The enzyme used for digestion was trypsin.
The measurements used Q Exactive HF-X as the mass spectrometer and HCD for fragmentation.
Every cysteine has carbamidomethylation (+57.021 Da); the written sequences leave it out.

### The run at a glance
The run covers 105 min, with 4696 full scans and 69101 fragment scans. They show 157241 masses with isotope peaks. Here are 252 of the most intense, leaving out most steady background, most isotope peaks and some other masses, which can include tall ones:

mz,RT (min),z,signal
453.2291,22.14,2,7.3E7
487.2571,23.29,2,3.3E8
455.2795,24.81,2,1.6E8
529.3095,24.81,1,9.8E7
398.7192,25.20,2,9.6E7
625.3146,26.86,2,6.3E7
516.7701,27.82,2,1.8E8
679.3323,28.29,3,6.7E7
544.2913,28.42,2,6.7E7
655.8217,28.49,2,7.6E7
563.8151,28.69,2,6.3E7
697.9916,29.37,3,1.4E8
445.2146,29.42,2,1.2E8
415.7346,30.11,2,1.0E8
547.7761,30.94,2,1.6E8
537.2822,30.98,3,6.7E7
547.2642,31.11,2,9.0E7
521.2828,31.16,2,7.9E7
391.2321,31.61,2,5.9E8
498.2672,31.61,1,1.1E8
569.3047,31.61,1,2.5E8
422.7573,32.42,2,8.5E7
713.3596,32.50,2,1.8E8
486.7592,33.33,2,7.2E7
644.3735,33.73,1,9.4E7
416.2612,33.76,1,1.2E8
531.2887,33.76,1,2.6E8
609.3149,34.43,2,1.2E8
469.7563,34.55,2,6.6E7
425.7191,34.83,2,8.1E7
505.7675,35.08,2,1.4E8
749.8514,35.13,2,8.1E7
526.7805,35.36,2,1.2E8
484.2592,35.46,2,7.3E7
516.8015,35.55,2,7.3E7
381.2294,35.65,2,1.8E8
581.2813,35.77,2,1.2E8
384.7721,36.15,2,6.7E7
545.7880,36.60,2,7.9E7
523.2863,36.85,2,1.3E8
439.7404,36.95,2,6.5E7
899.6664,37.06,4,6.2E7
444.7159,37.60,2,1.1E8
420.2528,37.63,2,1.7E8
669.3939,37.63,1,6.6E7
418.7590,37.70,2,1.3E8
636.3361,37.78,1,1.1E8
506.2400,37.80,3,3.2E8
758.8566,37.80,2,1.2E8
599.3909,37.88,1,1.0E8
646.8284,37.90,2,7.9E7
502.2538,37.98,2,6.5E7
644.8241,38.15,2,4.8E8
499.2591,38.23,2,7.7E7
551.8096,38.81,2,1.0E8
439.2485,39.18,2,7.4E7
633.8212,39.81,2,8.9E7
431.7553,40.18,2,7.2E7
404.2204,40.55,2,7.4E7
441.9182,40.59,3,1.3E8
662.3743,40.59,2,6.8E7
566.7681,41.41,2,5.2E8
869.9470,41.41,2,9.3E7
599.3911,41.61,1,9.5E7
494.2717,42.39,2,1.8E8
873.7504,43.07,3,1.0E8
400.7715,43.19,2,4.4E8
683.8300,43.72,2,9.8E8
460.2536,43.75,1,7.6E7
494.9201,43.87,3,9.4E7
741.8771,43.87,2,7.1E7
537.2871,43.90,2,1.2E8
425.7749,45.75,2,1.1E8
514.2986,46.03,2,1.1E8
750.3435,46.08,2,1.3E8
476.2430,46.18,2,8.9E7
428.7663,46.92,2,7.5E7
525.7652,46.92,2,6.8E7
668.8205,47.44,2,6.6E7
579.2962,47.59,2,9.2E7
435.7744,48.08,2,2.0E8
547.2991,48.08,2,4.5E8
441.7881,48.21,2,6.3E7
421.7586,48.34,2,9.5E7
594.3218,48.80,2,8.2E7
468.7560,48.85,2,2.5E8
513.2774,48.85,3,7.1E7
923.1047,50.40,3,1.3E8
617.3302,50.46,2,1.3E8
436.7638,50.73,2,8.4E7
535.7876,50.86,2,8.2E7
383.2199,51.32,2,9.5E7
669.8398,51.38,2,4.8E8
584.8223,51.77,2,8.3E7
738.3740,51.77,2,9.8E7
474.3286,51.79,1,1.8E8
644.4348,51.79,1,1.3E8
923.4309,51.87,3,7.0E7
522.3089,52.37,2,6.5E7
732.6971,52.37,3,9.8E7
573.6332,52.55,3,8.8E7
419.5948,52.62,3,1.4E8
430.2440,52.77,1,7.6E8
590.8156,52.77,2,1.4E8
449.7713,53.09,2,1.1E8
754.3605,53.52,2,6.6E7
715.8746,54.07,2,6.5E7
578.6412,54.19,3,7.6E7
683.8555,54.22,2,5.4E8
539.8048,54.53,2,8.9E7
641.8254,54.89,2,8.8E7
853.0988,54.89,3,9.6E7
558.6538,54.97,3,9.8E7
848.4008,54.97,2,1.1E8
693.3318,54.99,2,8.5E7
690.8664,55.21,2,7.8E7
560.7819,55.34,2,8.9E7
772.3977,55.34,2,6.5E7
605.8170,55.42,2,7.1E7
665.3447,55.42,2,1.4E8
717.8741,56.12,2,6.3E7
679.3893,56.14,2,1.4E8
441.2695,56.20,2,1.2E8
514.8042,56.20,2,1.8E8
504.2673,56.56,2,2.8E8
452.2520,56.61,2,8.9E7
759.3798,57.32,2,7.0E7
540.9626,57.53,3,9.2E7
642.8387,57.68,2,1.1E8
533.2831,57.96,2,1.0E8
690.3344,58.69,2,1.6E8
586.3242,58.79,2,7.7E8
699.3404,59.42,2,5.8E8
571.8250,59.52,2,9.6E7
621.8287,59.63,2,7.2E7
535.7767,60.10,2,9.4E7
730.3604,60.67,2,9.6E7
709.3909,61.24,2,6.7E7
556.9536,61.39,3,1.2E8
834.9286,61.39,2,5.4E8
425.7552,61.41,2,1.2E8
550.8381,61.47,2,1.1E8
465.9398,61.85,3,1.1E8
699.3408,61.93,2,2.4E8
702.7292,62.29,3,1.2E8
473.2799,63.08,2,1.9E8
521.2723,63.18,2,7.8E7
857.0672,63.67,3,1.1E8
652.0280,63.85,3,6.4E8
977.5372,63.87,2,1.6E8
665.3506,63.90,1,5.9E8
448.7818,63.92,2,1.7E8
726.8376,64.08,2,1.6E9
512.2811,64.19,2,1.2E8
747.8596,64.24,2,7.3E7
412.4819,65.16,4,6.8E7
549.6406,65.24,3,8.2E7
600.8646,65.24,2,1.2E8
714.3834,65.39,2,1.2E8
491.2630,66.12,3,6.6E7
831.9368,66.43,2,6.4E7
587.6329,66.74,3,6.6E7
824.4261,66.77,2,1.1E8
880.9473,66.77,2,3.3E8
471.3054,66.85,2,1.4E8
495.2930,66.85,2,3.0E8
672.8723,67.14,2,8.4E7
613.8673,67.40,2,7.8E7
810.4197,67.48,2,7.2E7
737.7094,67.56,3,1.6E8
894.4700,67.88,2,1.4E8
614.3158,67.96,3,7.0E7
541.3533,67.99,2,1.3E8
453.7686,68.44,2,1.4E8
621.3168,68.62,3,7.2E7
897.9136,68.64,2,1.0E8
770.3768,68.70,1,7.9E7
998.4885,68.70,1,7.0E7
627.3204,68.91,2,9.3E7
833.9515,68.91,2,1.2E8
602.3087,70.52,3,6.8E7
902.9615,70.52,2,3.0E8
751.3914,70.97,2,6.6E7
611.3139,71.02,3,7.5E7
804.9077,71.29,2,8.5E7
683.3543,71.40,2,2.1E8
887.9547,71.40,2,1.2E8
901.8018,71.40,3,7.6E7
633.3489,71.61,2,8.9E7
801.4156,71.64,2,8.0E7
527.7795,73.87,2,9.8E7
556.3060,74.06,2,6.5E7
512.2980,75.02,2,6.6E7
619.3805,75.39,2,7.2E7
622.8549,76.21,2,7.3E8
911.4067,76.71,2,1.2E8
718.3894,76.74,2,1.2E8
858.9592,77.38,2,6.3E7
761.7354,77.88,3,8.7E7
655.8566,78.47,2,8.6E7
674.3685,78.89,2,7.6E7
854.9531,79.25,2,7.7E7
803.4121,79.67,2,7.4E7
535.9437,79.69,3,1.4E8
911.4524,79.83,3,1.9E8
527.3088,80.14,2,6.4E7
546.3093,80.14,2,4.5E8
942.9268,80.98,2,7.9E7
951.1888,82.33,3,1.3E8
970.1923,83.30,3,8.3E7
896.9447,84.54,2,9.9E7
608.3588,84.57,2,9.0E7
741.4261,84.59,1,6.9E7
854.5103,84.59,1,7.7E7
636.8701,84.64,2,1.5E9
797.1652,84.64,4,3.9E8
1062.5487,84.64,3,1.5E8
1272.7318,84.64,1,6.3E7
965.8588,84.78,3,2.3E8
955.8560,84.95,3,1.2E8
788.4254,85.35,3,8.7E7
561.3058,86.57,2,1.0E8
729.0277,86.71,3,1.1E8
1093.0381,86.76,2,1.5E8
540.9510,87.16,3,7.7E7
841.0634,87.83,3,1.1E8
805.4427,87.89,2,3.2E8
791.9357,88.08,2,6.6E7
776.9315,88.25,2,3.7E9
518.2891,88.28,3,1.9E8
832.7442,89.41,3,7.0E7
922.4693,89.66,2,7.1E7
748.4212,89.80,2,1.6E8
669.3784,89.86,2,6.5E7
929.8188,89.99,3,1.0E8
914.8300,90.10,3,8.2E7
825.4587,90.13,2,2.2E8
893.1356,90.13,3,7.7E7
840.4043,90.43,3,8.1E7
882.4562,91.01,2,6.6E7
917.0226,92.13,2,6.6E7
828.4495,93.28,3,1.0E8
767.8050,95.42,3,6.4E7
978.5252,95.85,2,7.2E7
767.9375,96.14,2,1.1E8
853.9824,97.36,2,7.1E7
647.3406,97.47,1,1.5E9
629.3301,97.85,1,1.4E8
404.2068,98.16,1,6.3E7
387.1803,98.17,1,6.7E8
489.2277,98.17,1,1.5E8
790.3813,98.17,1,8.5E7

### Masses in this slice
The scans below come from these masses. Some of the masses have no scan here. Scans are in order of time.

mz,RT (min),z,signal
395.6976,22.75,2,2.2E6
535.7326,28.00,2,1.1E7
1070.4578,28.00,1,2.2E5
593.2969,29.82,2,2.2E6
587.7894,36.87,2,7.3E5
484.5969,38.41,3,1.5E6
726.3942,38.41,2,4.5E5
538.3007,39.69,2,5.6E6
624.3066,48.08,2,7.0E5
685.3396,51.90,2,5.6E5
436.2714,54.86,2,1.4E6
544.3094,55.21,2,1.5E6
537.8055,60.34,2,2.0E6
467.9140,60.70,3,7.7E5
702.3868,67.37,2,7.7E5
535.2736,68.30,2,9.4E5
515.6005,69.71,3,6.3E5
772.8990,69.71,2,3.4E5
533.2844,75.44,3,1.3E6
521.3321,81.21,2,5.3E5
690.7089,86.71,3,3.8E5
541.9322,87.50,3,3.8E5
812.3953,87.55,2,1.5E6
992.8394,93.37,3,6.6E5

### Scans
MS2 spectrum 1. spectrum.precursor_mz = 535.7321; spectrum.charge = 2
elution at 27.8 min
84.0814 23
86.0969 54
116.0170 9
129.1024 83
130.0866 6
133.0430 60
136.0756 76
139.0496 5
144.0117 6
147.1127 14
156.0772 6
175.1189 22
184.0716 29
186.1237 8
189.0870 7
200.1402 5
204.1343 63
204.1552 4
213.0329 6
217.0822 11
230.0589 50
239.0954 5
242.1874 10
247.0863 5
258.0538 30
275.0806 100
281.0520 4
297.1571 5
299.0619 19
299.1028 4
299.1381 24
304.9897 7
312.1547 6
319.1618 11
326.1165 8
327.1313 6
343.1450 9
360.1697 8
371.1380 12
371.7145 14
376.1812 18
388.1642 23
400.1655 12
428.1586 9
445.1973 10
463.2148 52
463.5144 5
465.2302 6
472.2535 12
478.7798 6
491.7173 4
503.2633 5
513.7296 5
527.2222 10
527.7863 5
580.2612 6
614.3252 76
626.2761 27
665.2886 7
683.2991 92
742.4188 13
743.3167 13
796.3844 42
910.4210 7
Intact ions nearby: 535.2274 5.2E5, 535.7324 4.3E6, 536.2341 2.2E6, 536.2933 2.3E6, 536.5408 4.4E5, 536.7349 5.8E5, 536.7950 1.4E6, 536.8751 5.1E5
Ion assignments: y1 (147.11); y2 (204.13); y3 (319.16); y4 (376.18); y5 (463.21); y6 (626.28); y7 (683.30); y8 (796.38); y9 (910.42); b2 (275.08); b3 (388.16); y1-H2O (129.10); y1-NH3 (130.09); y2-H2O (186.12); y7-H2O (665.29); b2-NH3 (258.05); b3-NH3 (371.14); b4-NH3 (428.16); a1 (133.04); a2 (247.09); a3 (360.17); prec-NH3^2 (527.22); imm. K-NH3 (84.08); imm. L/I (86.10); imm. Y (136.08)
Matches:
1) CNIGYSGDGK, probability 0.98

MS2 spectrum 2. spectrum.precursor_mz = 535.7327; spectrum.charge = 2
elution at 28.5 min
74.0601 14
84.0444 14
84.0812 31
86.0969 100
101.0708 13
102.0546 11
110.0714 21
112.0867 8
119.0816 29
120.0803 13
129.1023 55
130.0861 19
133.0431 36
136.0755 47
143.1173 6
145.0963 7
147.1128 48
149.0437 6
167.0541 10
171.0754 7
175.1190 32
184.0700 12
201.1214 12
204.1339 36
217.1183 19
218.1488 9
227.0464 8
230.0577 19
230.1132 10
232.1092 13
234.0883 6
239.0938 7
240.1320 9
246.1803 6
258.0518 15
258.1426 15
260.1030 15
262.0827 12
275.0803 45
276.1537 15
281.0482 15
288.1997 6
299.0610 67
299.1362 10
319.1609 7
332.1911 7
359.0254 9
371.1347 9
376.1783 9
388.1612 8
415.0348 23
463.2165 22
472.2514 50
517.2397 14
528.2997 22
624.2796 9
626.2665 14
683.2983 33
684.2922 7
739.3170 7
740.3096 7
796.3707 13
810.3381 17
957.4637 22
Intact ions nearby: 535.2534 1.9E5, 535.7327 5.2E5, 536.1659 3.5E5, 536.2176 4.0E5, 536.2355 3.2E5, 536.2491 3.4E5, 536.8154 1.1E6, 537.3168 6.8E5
Same precursor as scan 1. Recurring here: that scan's y1, y2, y3, y4, y5, y6, y7 and y8.
Ion assignments: y1 (147.11); y2 (204.13); y3 (319.16); y4 (376.18); y5 (463.22); y5^2 (232.11); y6 (626.27); y7 (683.30); y8 (796.37); b2 (275.08); b3 (388.16); y1-H2O (129.10); y1-NH3 (130.09); b2-NH3 (258.05); b3-NH3 (371.13); a1 (133.04); imm. K-NH3 (84.08); imm. L/I (86.10); imm. Y (136.08)
Matches:
1) CNIGYSGDGK, probability 0.98

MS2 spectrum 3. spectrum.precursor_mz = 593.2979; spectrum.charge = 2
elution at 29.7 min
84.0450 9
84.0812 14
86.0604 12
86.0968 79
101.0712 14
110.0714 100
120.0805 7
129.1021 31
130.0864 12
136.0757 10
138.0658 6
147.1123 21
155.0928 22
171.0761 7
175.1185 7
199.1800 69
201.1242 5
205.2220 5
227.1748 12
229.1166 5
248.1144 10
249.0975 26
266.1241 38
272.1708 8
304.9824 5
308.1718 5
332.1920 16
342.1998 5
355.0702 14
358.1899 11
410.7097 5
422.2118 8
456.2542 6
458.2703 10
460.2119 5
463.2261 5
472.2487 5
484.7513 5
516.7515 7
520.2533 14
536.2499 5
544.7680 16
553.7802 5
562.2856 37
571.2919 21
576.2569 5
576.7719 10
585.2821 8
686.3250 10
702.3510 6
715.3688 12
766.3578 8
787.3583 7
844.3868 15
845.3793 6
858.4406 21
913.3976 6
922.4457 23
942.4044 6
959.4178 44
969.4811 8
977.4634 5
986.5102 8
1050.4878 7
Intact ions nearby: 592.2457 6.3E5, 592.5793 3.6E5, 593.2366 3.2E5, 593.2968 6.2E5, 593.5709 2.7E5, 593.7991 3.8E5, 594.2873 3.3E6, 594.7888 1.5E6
Ion assignments: y1 (175.12); y2 (272.17); y5 (571.29); y6 (686.33); y8 (844.39); y9 (959.42); b2 (227.17); b3 (342.20); a2 (199.18); imm. Q-NH3 (84.05); imm. L/I (86.10); imm. Q (101.07)
Matches:
1) LIDGTDGNQPR, probability 0.99

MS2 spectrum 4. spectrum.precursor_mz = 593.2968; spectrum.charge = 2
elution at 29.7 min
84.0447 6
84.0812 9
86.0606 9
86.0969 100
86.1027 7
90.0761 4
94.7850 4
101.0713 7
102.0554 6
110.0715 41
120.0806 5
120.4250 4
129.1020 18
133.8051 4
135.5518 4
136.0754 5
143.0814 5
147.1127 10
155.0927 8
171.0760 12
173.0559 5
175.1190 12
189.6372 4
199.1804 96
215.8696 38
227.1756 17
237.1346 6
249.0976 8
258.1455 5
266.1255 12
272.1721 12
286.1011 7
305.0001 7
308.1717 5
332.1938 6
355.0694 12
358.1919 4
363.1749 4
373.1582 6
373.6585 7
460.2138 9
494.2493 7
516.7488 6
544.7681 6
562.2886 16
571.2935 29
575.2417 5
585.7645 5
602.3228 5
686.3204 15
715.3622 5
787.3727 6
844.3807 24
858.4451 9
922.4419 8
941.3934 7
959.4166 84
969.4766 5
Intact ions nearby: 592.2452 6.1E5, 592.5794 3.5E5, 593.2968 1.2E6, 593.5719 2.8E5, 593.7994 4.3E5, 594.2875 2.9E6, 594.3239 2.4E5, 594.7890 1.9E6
Same precursor as scan 3 and at about the same time. Shared peaks include that scan's b2, y1, y2, y5, y6 and y9.
Ion assignments: y1 (175.12); y2 (272.17); y5 (571.29); y6 (686.32); y7 (787.37); y9 (959.42); b2 (227.18); a2 (199.18); internal DG (173.06); imm. Q-NH3 (84.04); imm. L/I (86.10); imm. Q (101.07)
Matches:
1) LIDGTDGNQPR, probability 0.99

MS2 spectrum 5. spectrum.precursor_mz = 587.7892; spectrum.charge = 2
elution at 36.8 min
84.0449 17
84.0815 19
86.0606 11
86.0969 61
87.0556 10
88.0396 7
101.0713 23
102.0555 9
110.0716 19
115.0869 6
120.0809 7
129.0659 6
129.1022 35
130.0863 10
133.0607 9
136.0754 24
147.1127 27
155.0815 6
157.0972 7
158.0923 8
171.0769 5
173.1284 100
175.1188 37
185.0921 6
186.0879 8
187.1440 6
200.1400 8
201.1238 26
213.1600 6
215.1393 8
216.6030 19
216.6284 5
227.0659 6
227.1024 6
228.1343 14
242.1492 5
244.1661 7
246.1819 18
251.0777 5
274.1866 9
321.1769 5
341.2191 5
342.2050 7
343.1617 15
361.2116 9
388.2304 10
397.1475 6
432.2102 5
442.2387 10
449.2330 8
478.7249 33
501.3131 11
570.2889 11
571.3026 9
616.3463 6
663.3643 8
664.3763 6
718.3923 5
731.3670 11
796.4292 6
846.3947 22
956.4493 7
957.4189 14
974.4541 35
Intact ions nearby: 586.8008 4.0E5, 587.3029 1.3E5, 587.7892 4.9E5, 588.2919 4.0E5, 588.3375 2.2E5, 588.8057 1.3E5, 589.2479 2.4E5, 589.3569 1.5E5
Ion assignments: y1 (175.12); y2 (274.19); y3 (388.23); y4 (501.31); y5 (616.35); y6 (731.37); y7 (846.39); y8 (974.45); b2 (201.12); y1-NH3 (158.09); y8-H2O (956.45); y8-NH3 (957.42); y8-H2O^2 (478.72); a2 (173.13); internal VQ-CO (200.14); internal VQ (228.13); internal VQD (343.16); imm. Q-NH3 (84.04); imm. L/I (86.10); imm. N (87.06); imm. D (88.04); imm. Q (101.07)
Matches:
1) TVQDDDLNVR, probability 0.99

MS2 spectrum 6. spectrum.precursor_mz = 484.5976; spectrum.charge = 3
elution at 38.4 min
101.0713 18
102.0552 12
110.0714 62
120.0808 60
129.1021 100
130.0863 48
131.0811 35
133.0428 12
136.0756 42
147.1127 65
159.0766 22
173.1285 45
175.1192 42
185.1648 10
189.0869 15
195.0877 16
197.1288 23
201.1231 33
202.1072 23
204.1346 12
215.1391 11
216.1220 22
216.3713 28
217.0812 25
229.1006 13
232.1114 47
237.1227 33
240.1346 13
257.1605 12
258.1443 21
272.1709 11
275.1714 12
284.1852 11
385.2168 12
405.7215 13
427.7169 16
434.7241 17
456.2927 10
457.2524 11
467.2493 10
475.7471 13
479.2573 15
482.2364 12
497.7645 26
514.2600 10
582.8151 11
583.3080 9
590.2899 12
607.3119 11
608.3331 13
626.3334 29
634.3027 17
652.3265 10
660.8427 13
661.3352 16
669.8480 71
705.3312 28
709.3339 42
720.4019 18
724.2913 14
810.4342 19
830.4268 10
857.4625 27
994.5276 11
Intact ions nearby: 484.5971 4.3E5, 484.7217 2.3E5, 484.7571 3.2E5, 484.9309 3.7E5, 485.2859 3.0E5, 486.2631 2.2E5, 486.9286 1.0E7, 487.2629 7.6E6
Ion assignments: y1 (147.11); y2 (275.17); y4 (479.26); y4^2 (240.13); y6 (720.40); y7 (857.46); y8 (994.53); y8^2 (497.76); y10^2 (582.82); y11^2 (626.33); y12^2 (669.85); b2 (201.12); y1-H2O (129.10); y1-NH3 (130.09); y2-H2O (257.16); y2-NH3 (258.14); y5-NH3 (590.29); y12-H2O^2 (660.84); y12-NH3^2 (661.34); a2 (173.13); imm. Q (101.07); imm. H (110.07); imm. F (120.08)
Matches:
1) ISSGLHHLQGFQK, probability 0.99

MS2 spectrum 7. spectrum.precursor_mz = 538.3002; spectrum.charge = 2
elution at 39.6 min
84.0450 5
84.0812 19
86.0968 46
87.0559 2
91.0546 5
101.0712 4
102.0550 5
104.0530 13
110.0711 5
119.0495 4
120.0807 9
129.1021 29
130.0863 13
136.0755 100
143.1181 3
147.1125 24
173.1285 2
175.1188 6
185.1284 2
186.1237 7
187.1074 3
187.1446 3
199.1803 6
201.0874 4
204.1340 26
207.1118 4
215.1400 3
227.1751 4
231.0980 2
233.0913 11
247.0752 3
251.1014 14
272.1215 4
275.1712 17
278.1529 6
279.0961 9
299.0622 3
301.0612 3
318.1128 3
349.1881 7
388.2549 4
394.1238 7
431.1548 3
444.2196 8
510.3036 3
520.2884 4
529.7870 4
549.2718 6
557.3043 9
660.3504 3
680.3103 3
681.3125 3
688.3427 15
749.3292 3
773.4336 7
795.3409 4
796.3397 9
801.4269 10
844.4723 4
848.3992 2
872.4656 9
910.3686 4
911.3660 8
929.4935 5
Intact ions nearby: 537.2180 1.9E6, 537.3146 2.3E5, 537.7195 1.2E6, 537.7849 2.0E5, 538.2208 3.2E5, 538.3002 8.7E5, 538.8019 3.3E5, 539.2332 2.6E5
Ion assignments: no ion series assigned
Matches: no confident match

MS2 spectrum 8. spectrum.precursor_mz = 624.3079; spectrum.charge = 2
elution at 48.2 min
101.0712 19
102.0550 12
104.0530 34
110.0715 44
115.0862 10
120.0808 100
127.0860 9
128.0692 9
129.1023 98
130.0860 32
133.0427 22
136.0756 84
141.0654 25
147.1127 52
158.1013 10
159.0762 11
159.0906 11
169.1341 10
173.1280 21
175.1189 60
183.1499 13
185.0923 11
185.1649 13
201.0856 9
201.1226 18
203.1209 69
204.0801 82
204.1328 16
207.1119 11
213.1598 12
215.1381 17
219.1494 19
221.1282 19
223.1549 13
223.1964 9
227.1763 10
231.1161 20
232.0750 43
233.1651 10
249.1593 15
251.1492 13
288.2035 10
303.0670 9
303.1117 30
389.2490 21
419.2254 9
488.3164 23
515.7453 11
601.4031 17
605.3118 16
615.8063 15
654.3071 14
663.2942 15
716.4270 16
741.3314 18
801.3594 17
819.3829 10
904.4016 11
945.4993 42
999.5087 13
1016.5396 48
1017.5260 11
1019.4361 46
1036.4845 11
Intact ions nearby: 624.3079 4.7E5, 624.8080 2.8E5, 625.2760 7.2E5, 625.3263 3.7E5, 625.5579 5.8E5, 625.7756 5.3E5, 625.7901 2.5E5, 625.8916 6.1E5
Ion assignments: no ion series assigned
Matches: unassigned

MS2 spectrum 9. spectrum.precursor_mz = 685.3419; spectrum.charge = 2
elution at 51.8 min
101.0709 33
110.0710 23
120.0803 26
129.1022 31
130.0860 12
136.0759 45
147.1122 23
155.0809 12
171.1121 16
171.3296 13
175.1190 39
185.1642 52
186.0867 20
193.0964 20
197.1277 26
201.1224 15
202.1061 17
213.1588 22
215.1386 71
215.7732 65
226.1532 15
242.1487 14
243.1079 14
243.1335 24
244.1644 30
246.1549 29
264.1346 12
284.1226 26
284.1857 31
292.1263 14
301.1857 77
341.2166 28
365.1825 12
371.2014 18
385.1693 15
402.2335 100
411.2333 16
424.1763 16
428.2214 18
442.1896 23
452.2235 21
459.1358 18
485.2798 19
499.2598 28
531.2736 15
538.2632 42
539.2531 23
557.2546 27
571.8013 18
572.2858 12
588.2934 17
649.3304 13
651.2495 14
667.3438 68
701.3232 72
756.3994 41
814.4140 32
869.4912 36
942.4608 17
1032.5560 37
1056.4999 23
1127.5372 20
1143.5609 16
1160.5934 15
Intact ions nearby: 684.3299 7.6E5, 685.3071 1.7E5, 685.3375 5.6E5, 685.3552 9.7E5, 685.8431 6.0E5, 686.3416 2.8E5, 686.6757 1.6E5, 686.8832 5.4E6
Ion assignments: y1 (175.12); y2 (246.15); y4 (538.26); y5 (701.32); y6 (814.41); y7 (942.46); y8 (1056.50); y9 (1127.54); b2 (243.13); b4 (428.22); b5-NH3 (539.25); a2 (215.14); imm. Q (101.07); imm. Y (136.08)
Matches:
1) ELANQIYYEAR, probability 0.99

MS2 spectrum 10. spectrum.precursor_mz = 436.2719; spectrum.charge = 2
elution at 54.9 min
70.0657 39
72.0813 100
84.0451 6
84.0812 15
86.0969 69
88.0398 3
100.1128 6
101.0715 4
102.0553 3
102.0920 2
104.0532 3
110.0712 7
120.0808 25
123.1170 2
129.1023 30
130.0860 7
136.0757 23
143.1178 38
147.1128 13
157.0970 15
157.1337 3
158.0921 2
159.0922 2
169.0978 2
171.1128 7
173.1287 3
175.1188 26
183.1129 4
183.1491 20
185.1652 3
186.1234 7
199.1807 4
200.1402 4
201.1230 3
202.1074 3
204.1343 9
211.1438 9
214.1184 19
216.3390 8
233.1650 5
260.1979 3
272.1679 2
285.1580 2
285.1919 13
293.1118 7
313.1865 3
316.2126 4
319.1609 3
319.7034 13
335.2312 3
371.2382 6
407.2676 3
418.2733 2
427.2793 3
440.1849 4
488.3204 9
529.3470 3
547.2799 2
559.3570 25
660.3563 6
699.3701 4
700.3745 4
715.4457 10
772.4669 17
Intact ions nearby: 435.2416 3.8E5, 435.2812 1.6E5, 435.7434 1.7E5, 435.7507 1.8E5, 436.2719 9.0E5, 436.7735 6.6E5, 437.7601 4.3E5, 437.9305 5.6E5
Ion assignments: y1 (175.12); y4 (488.32); y5 (559.36); y7 (715.45); y8 (772.47); b2 (157.10); b3 (214.12); b4 (313.19); y1-NH3 (158.09); a2 (129.10); a3 (186.12); a4 (285.19); internal VA-CO (143.12); internal VA (171.11); internal SL-CO (173.13); internal SL-H2O (183.11); internal SL (201.12); internal GGVA (285.16); imm. V (72.08); imm. L/I (86.10)
Matches:
1) VGGVASLIR, probability 0.99

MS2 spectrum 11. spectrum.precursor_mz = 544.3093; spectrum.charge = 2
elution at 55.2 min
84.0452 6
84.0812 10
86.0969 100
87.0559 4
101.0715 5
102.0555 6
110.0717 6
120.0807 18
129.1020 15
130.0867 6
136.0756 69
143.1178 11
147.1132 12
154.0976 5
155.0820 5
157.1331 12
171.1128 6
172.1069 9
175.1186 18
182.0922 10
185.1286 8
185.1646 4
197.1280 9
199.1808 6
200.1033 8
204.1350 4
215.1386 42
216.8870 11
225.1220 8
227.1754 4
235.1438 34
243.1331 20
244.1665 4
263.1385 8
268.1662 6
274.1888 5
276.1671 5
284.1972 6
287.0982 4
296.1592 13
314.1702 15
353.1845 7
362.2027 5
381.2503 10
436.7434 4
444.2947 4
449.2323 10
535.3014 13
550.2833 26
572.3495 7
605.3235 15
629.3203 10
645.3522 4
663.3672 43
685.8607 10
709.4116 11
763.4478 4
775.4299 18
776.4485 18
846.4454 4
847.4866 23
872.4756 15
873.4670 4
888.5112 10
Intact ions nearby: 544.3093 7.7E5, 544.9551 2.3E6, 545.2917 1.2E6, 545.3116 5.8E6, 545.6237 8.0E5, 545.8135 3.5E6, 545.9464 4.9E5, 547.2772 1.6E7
Ion assignments: y1 (175.12); y2 (276.17); y5 (605.32); y7 (775.43); y8 (888.51); b2 (200.10); b2-H2O (182.09); b3-NH3 (296.16); b4-NH3 (353.18); a1 (101.07); a2 (172.11); prec-H2O^2 (535.30); internal IGI (284.20); imm. E-H2O (84.05); imm. L/I (86.10); imm. E (102.06)
Matches:
1) QAIGISLETR, probability 0.99

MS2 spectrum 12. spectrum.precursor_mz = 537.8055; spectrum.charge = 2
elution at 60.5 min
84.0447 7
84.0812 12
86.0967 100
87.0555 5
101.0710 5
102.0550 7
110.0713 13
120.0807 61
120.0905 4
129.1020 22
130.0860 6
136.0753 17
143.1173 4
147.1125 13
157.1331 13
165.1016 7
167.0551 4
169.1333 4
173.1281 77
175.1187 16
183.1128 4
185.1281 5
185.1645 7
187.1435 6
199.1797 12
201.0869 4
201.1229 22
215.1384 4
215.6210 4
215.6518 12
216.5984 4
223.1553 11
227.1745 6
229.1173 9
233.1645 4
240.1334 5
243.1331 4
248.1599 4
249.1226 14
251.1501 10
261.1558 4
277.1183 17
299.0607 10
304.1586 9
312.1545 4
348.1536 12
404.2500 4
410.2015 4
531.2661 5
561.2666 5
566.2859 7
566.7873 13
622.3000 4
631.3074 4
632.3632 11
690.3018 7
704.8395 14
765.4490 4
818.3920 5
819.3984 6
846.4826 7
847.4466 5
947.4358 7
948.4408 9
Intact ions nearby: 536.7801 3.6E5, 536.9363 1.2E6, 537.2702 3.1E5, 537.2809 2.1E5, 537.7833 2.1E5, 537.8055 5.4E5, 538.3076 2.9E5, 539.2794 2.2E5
Ion assignments: y1 (147.11); y2 (248.16); y4 (404.25); y6 (632.36); y8 (846.48); b2 (229.12); y1-H2O (129.10); y1-NH3 (130.09); b3-H2O (312.15); a2 (201.12); imm. K-NH3 (84.08); imm. L/I (86.10)
Matches:
1) LDTILDGVTK, probability 0.99

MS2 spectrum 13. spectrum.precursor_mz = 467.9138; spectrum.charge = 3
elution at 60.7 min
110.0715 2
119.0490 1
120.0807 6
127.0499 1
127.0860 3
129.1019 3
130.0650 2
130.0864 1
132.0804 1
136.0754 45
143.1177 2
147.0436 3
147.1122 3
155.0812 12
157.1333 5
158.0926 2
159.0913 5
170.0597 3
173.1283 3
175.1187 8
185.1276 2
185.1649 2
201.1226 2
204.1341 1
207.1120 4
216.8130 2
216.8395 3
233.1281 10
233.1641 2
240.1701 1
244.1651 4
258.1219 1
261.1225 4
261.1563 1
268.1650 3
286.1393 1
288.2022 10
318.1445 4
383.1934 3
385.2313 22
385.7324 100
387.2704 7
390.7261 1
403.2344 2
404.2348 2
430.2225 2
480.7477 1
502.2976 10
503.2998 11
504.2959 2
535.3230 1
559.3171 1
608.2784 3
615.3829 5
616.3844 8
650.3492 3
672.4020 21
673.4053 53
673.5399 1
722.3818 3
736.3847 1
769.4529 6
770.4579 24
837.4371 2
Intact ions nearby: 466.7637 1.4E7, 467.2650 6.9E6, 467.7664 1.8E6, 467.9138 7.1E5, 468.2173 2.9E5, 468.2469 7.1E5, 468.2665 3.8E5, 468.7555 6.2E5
Ion assignments: y1 (175.12); y2 (288.20); y5 (559.32); y6 (722.38); y7^2 (430.22); y8^2 (480.75); b2 (185.13); y1-NH3 (158.09); a2 (157.13); imm. H (110.07); imm. Y (136.08); imm. W (159.09)
Matches:
1) LAWATHYVGDLR, probability 0.98

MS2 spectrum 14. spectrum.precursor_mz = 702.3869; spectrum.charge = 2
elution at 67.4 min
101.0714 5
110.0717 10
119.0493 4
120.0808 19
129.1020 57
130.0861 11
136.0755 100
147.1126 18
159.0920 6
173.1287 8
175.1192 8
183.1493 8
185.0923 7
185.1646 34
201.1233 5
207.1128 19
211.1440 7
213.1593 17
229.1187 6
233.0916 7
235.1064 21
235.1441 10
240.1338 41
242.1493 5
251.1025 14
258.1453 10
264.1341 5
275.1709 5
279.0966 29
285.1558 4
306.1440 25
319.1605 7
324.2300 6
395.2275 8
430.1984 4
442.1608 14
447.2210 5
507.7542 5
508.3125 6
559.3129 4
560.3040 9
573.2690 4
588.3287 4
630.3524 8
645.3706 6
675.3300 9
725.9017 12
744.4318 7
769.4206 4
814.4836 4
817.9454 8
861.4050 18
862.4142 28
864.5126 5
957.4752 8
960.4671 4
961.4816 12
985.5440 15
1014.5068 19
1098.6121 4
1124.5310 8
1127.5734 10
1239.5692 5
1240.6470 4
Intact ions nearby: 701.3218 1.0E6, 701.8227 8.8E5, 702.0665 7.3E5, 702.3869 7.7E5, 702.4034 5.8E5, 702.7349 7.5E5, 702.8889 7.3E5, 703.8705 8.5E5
Ion assignments: y1 (147.11); y2 (275.17); y5 (559.31); y6 (630.35); y8 (814.48); y10 (985.54); y11 (1098.61); b2 (235.11); b3 (306.14); y1-H2O (129.10); y1-NH3 (130.09); y2-NH3 (258.15); b6-NH3 (573.27); b13-NH3 (1240.65); a2 (207.11); internal ALG (242.15); internal LGN (285.16); imm. Q (101.07); imm. F (120.08)
Matches:
1) SFALGNIAAGNLQK, probability 0.99

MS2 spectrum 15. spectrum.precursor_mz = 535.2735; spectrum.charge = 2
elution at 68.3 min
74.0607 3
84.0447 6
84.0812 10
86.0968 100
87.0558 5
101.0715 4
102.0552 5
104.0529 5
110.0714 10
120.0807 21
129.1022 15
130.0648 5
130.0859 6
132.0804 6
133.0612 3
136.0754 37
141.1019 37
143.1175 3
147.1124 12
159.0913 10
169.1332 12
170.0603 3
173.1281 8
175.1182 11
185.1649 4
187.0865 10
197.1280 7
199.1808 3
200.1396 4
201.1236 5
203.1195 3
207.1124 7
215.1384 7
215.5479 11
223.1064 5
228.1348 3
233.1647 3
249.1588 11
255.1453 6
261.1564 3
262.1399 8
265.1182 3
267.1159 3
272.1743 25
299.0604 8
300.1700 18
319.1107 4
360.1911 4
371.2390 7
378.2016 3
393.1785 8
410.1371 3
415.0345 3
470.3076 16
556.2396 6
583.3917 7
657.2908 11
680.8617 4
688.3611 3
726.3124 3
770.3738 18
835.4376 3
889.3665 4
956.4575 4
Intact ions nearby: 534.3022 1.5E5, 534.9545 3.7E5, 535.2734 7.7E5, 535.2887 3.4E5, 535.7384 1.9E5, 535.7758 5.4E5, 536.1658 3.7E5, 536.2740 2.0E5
Ion assignments: y1 (147.11); y2 (262.14); y3 (393.18); y4 (556.24); y5 (657.29); y6 (770.37); y7 (956.46); b2 (300.17); y1-H2O (129.10); y1-NH3 (130.09); a2 (272.17); internal IT-H2O (197.13); internal IT (215.14); internal TY (265.12); internal ITY-H2O (360.19); internal ITY (378.20); internal YMD (410.14); imm. T (74.06); imm. K-NH3 (84.08); imm. L/I (86.10); imm. M (104.05); imm. Y (136.08); imm. W (159.09)
Matches:
1) LWITYMDK, probability 0.99

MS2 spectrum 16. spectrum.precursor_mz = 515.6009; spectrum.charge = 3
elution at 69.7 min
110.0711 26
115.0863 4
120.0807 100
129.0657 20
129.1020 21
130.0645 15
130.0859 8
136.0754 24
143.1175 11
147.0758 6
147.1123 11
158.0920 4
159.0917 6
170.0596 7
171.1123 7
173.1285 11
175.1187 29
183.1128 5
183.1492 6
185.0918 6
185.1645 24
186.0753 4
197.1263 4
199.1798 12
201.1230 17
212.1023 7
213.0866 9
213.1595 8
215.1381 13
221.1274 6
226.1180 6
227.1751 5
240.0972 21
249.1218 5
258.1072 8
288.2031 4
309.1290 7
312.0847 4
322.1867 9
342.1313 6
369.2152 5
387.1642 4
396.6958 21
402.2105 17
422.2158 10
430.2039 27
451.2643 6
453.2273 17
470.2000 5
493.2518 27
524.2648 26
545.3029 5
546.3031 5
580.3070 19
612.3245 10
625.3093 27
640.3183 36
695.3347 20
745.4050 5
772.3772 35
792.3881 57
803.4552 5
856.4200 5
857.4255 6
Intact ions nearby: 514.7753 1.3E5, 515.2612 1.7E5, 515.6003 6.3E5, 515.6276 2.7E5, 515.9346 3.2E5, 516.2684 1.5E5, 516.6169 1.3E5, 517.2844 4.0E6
Ion assignments: y1 (175.12); y3 (451.26); y4 (580.31); y5 (695.33); y6 (792.39); y6^2 (396.70); b3 (309.13); b4 (422.22); b5 (493.25); b6 (640.32); y1-NH3 (158.09); a6 (612.32); internal PD-CO (185.09); internal PD (213.09); internal PDE (342.13); imm. H (110.07); imm. F (120.08); imm. Y (136.08)
Matches:
1) HGNLAFIPDEIYR, probability 0.99

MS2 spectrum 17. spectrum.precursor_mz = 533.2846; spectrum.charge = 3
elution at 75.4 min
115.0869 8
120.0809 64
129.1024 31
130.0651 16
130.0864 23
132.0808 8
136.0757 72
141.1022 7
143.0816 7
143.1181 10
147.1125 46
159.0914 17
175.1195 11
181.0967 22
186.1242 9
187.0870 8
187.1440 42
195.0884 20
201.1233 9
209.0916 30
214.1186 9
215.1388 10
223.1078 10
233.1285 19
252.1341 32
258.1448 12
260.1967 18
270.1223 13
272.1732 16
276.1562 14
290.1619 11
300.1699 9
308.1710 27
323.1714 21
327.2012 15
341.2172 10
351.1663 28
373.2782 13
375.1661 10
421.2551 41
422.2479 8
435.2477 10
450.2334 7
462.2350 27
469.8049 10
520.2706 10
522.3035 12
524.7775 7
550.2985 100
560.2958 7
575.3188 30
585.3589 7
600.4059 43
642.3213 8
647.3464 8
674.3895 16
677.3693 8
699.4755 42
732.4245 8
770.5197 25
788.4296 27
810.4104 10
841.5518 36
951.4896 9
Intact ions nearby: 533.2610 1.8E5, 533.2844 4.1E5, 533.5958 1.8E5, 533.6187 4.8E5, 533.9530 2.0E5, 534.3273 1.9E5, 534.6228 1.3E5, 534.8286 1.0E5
Ion assignments: y1 (147.11); y2 (276.16); y3 (462.24); y4 (575.32); y5 (674.39); y6 (788.43); y7 (951.49); y8^2 (524.78); b2 (195.09); b3 (308.17); b4 (421.26); b5 (550.30); b6 (647.35); b7 (810.41); y1-H2O (129.10); y1-NH3 (130.09); y2-H2O (258.14); y3-NH3^2 (223.11); b3-H2O (290.16); b10-NH3^2 (560.30); a5 (522.30); internal NV-CO (186.12); internal NV (214.12); internal LW-CO (272.17); internal LW (300.17); internal NVL (327.20); internal PYN (375.17); imm. Y (136.08); imm. W (159.09)
Matches:
1) HGLLEPYNVLWEK, probability 0.99

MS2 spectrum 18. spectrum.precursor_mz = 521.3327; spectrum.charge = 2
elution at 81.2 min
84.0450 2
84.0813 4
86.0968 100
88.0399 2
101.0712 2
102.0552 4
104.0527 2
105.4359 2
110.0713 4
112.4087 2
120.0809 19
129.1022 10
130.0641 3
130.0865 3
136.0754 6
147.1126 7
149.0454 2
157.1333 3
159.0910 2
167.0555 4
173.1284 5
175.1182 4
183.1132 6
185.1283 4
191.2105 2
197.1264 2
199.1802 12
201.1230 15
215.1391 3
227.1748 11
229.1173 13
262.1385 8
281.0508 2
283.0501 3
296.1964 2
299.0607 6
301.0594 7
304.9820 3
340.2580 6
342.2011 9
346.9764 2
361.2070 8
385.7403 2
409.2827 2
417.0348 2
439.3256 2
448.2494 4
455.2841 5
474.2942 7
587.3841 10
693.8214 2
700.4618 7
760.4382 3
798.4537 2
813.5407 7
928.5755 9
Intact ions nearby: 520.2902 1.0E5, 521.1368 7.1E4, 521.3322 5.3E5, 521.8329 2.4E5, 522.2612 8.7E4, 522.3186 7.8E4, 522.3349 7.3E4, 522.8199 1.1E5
Ion assignments: y1 (147.11); y2 (262.14); y3 (361.21); y4 (474.29); y6 (700.46); y7 (813.54); y8 (928.58); b2 (229.12); b3 (342.20); b4 (455.28); y1-H2O (129.10); y1-NH3 (130.09); a2 (201.12); internal II-CO (199.18); internal II (227.17); internal III (340.26); internal IILV (439.33); imm. K-NH3 (84.08); imm. L/I (86.10); imm. D (88.04)
Matches:
1) IDIIILVDK, probability 0.99

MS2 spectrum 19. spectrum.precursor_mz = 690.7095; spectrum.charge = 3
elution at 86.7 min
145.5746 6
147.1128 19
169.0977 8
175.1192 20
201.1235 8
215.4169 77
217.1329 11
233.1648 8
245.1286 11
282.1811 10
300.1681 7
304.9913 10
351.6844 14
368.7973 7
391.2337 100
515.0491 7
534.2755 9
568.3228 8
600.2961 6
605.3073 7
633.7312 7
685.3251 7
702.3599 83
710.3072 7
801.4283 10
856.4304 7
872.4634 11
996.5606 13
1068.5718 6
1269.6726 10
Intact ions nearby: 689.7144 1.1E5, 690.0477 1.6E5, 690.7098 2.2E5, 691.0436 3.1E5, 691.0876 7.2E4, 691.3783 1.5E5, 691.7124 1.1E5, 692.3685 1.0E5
Ion assignments: y1 (175.12); y2^2 (145.57); y4 (534.28); y5 (605.31); y6 (702.36); y6^2 (351.68); y7 (801.43); y8 (872.46); b13 (1269.67); y6-NH3 (685.33); internal PAI (282.18)
Matches:
1) GDVGVLKPTLM[Oxidation]AAVPAIMDR, probability 0.90

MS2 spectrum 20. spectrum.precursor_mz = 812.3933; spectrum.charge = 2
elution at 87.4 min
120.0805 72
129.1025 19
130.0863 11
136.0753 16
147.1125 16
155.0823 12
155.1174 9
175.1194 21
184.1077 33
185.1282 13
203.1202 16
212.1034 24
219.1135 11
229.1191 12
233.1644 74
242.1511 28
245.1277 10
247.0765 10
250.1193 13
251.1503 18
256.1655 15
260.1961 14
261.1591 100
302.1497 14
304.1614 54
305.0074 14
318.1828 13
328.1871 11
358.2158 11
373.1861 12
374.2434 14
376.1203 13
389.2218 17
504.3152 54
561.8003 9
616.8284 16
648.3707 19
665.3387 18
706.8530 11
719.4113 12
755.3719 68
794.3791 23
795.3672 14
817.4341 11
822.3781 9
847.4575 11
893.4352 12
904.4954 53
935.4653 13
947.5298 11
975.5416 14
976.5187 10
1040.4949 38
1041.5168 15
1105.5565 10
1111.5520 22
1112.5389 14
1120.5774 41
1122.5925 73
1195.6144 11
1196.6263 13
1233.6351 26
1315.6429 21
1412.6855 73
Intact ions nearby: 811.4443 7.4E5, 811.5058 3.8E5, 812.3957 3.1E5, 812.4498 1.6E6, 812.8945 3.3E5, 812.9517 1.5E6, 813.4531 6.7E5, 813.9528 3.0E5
Ion assignments: y1 (175.12); y2 (304.16); y6 (794.38); y7 (893.44); y8 (1040.49); y9 (1111.55); y11 (1315.64); y12 (1412.69); y12^2 (706.85); y13^2 (755.37); b2 (212.10); a2 (184.11); internal PGF (302.15); internal AFV (318.18); internal PGFA (373.19); imm. F (120.08)
Matches:
1) NPPGFAFVEFVDER, probability 0.99

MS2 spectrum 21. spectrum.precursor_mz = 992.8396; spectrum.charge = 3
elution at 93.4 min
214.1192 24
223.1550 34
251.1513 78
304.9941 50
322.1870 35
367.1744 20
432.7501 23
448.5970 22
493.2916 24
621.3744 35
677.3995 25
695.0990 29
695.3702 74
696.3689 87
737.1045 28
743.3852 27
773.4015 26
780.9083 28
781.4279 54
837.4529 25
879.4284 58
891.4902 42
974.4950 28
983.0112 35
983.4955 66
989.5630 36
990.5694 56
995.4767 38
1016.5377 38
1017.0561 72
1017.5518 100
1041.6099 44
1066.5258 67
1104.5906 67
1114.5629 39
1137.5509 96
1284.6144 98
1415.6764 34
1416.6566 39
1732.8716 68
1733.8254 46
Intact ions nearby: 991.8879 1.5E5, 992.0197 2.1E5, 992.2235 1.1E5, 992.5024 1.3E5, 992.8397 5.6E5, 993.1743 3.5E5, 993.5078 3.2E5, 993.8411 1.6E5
Ion assignments: y5 (621.37); y7 (837.45); y9 (1066.53); y10 (1137.55); y11 (1284.61); y12 (1415.68); b6 (677.40); b8 (891.49); b9 (990.57); b10 (1104.59); b14^2 (780.91); internal LHA (322.19)
Matches:
1) ELLHAIDVVNLTNQMFANDTDYVIAR as its M+1 isotope, probability 0.85

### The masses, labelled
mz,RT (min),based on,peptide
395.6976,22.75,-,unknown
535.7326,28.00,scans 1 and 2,CNIGYSGDGK
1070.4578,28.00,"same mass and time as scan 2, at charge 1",CNIGYSGDGK
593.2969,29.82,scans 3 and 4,LIDGTDGNQPR
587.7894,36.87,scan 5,TVQDDDLNVR
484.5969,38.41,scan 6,ISSGLHHLQGFQK
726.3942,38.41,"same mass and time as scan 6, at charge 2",ISSGLHHLQGFQK
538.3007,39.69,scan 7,unknown
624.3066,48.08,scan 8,unknown
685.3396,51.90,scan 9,ELANQIYYEAR
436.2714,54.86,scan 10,VGGVASLIR
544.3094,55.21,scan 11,QAIGISLETR
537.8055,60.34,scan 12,LDTILDGVTK
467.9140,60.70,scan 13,LAWATHYVGDLR
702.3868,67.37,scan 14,SFALGNIAAGNLQK
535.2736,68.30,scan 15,LWITYMDK
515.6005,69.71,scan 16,HGNLAFIPDEIYR
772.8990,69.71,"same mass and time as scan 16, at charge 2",HGNLAFIPDEIYR
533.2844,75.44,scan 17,HGLLEPYNVLWEK
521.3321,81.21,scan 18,IDIIILVDK
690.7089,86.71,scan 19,GDVGVLKPTLM[Oxidation]AAVPAIMDR
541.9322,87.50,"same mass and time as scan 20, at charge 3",NPPGFAFVEFVDER
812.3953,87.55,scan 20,NPPGFAFVEFVDER
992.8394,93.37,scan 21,ELLHAIDVVNLTNQMFANDTDYVIAR as its M+1 isotope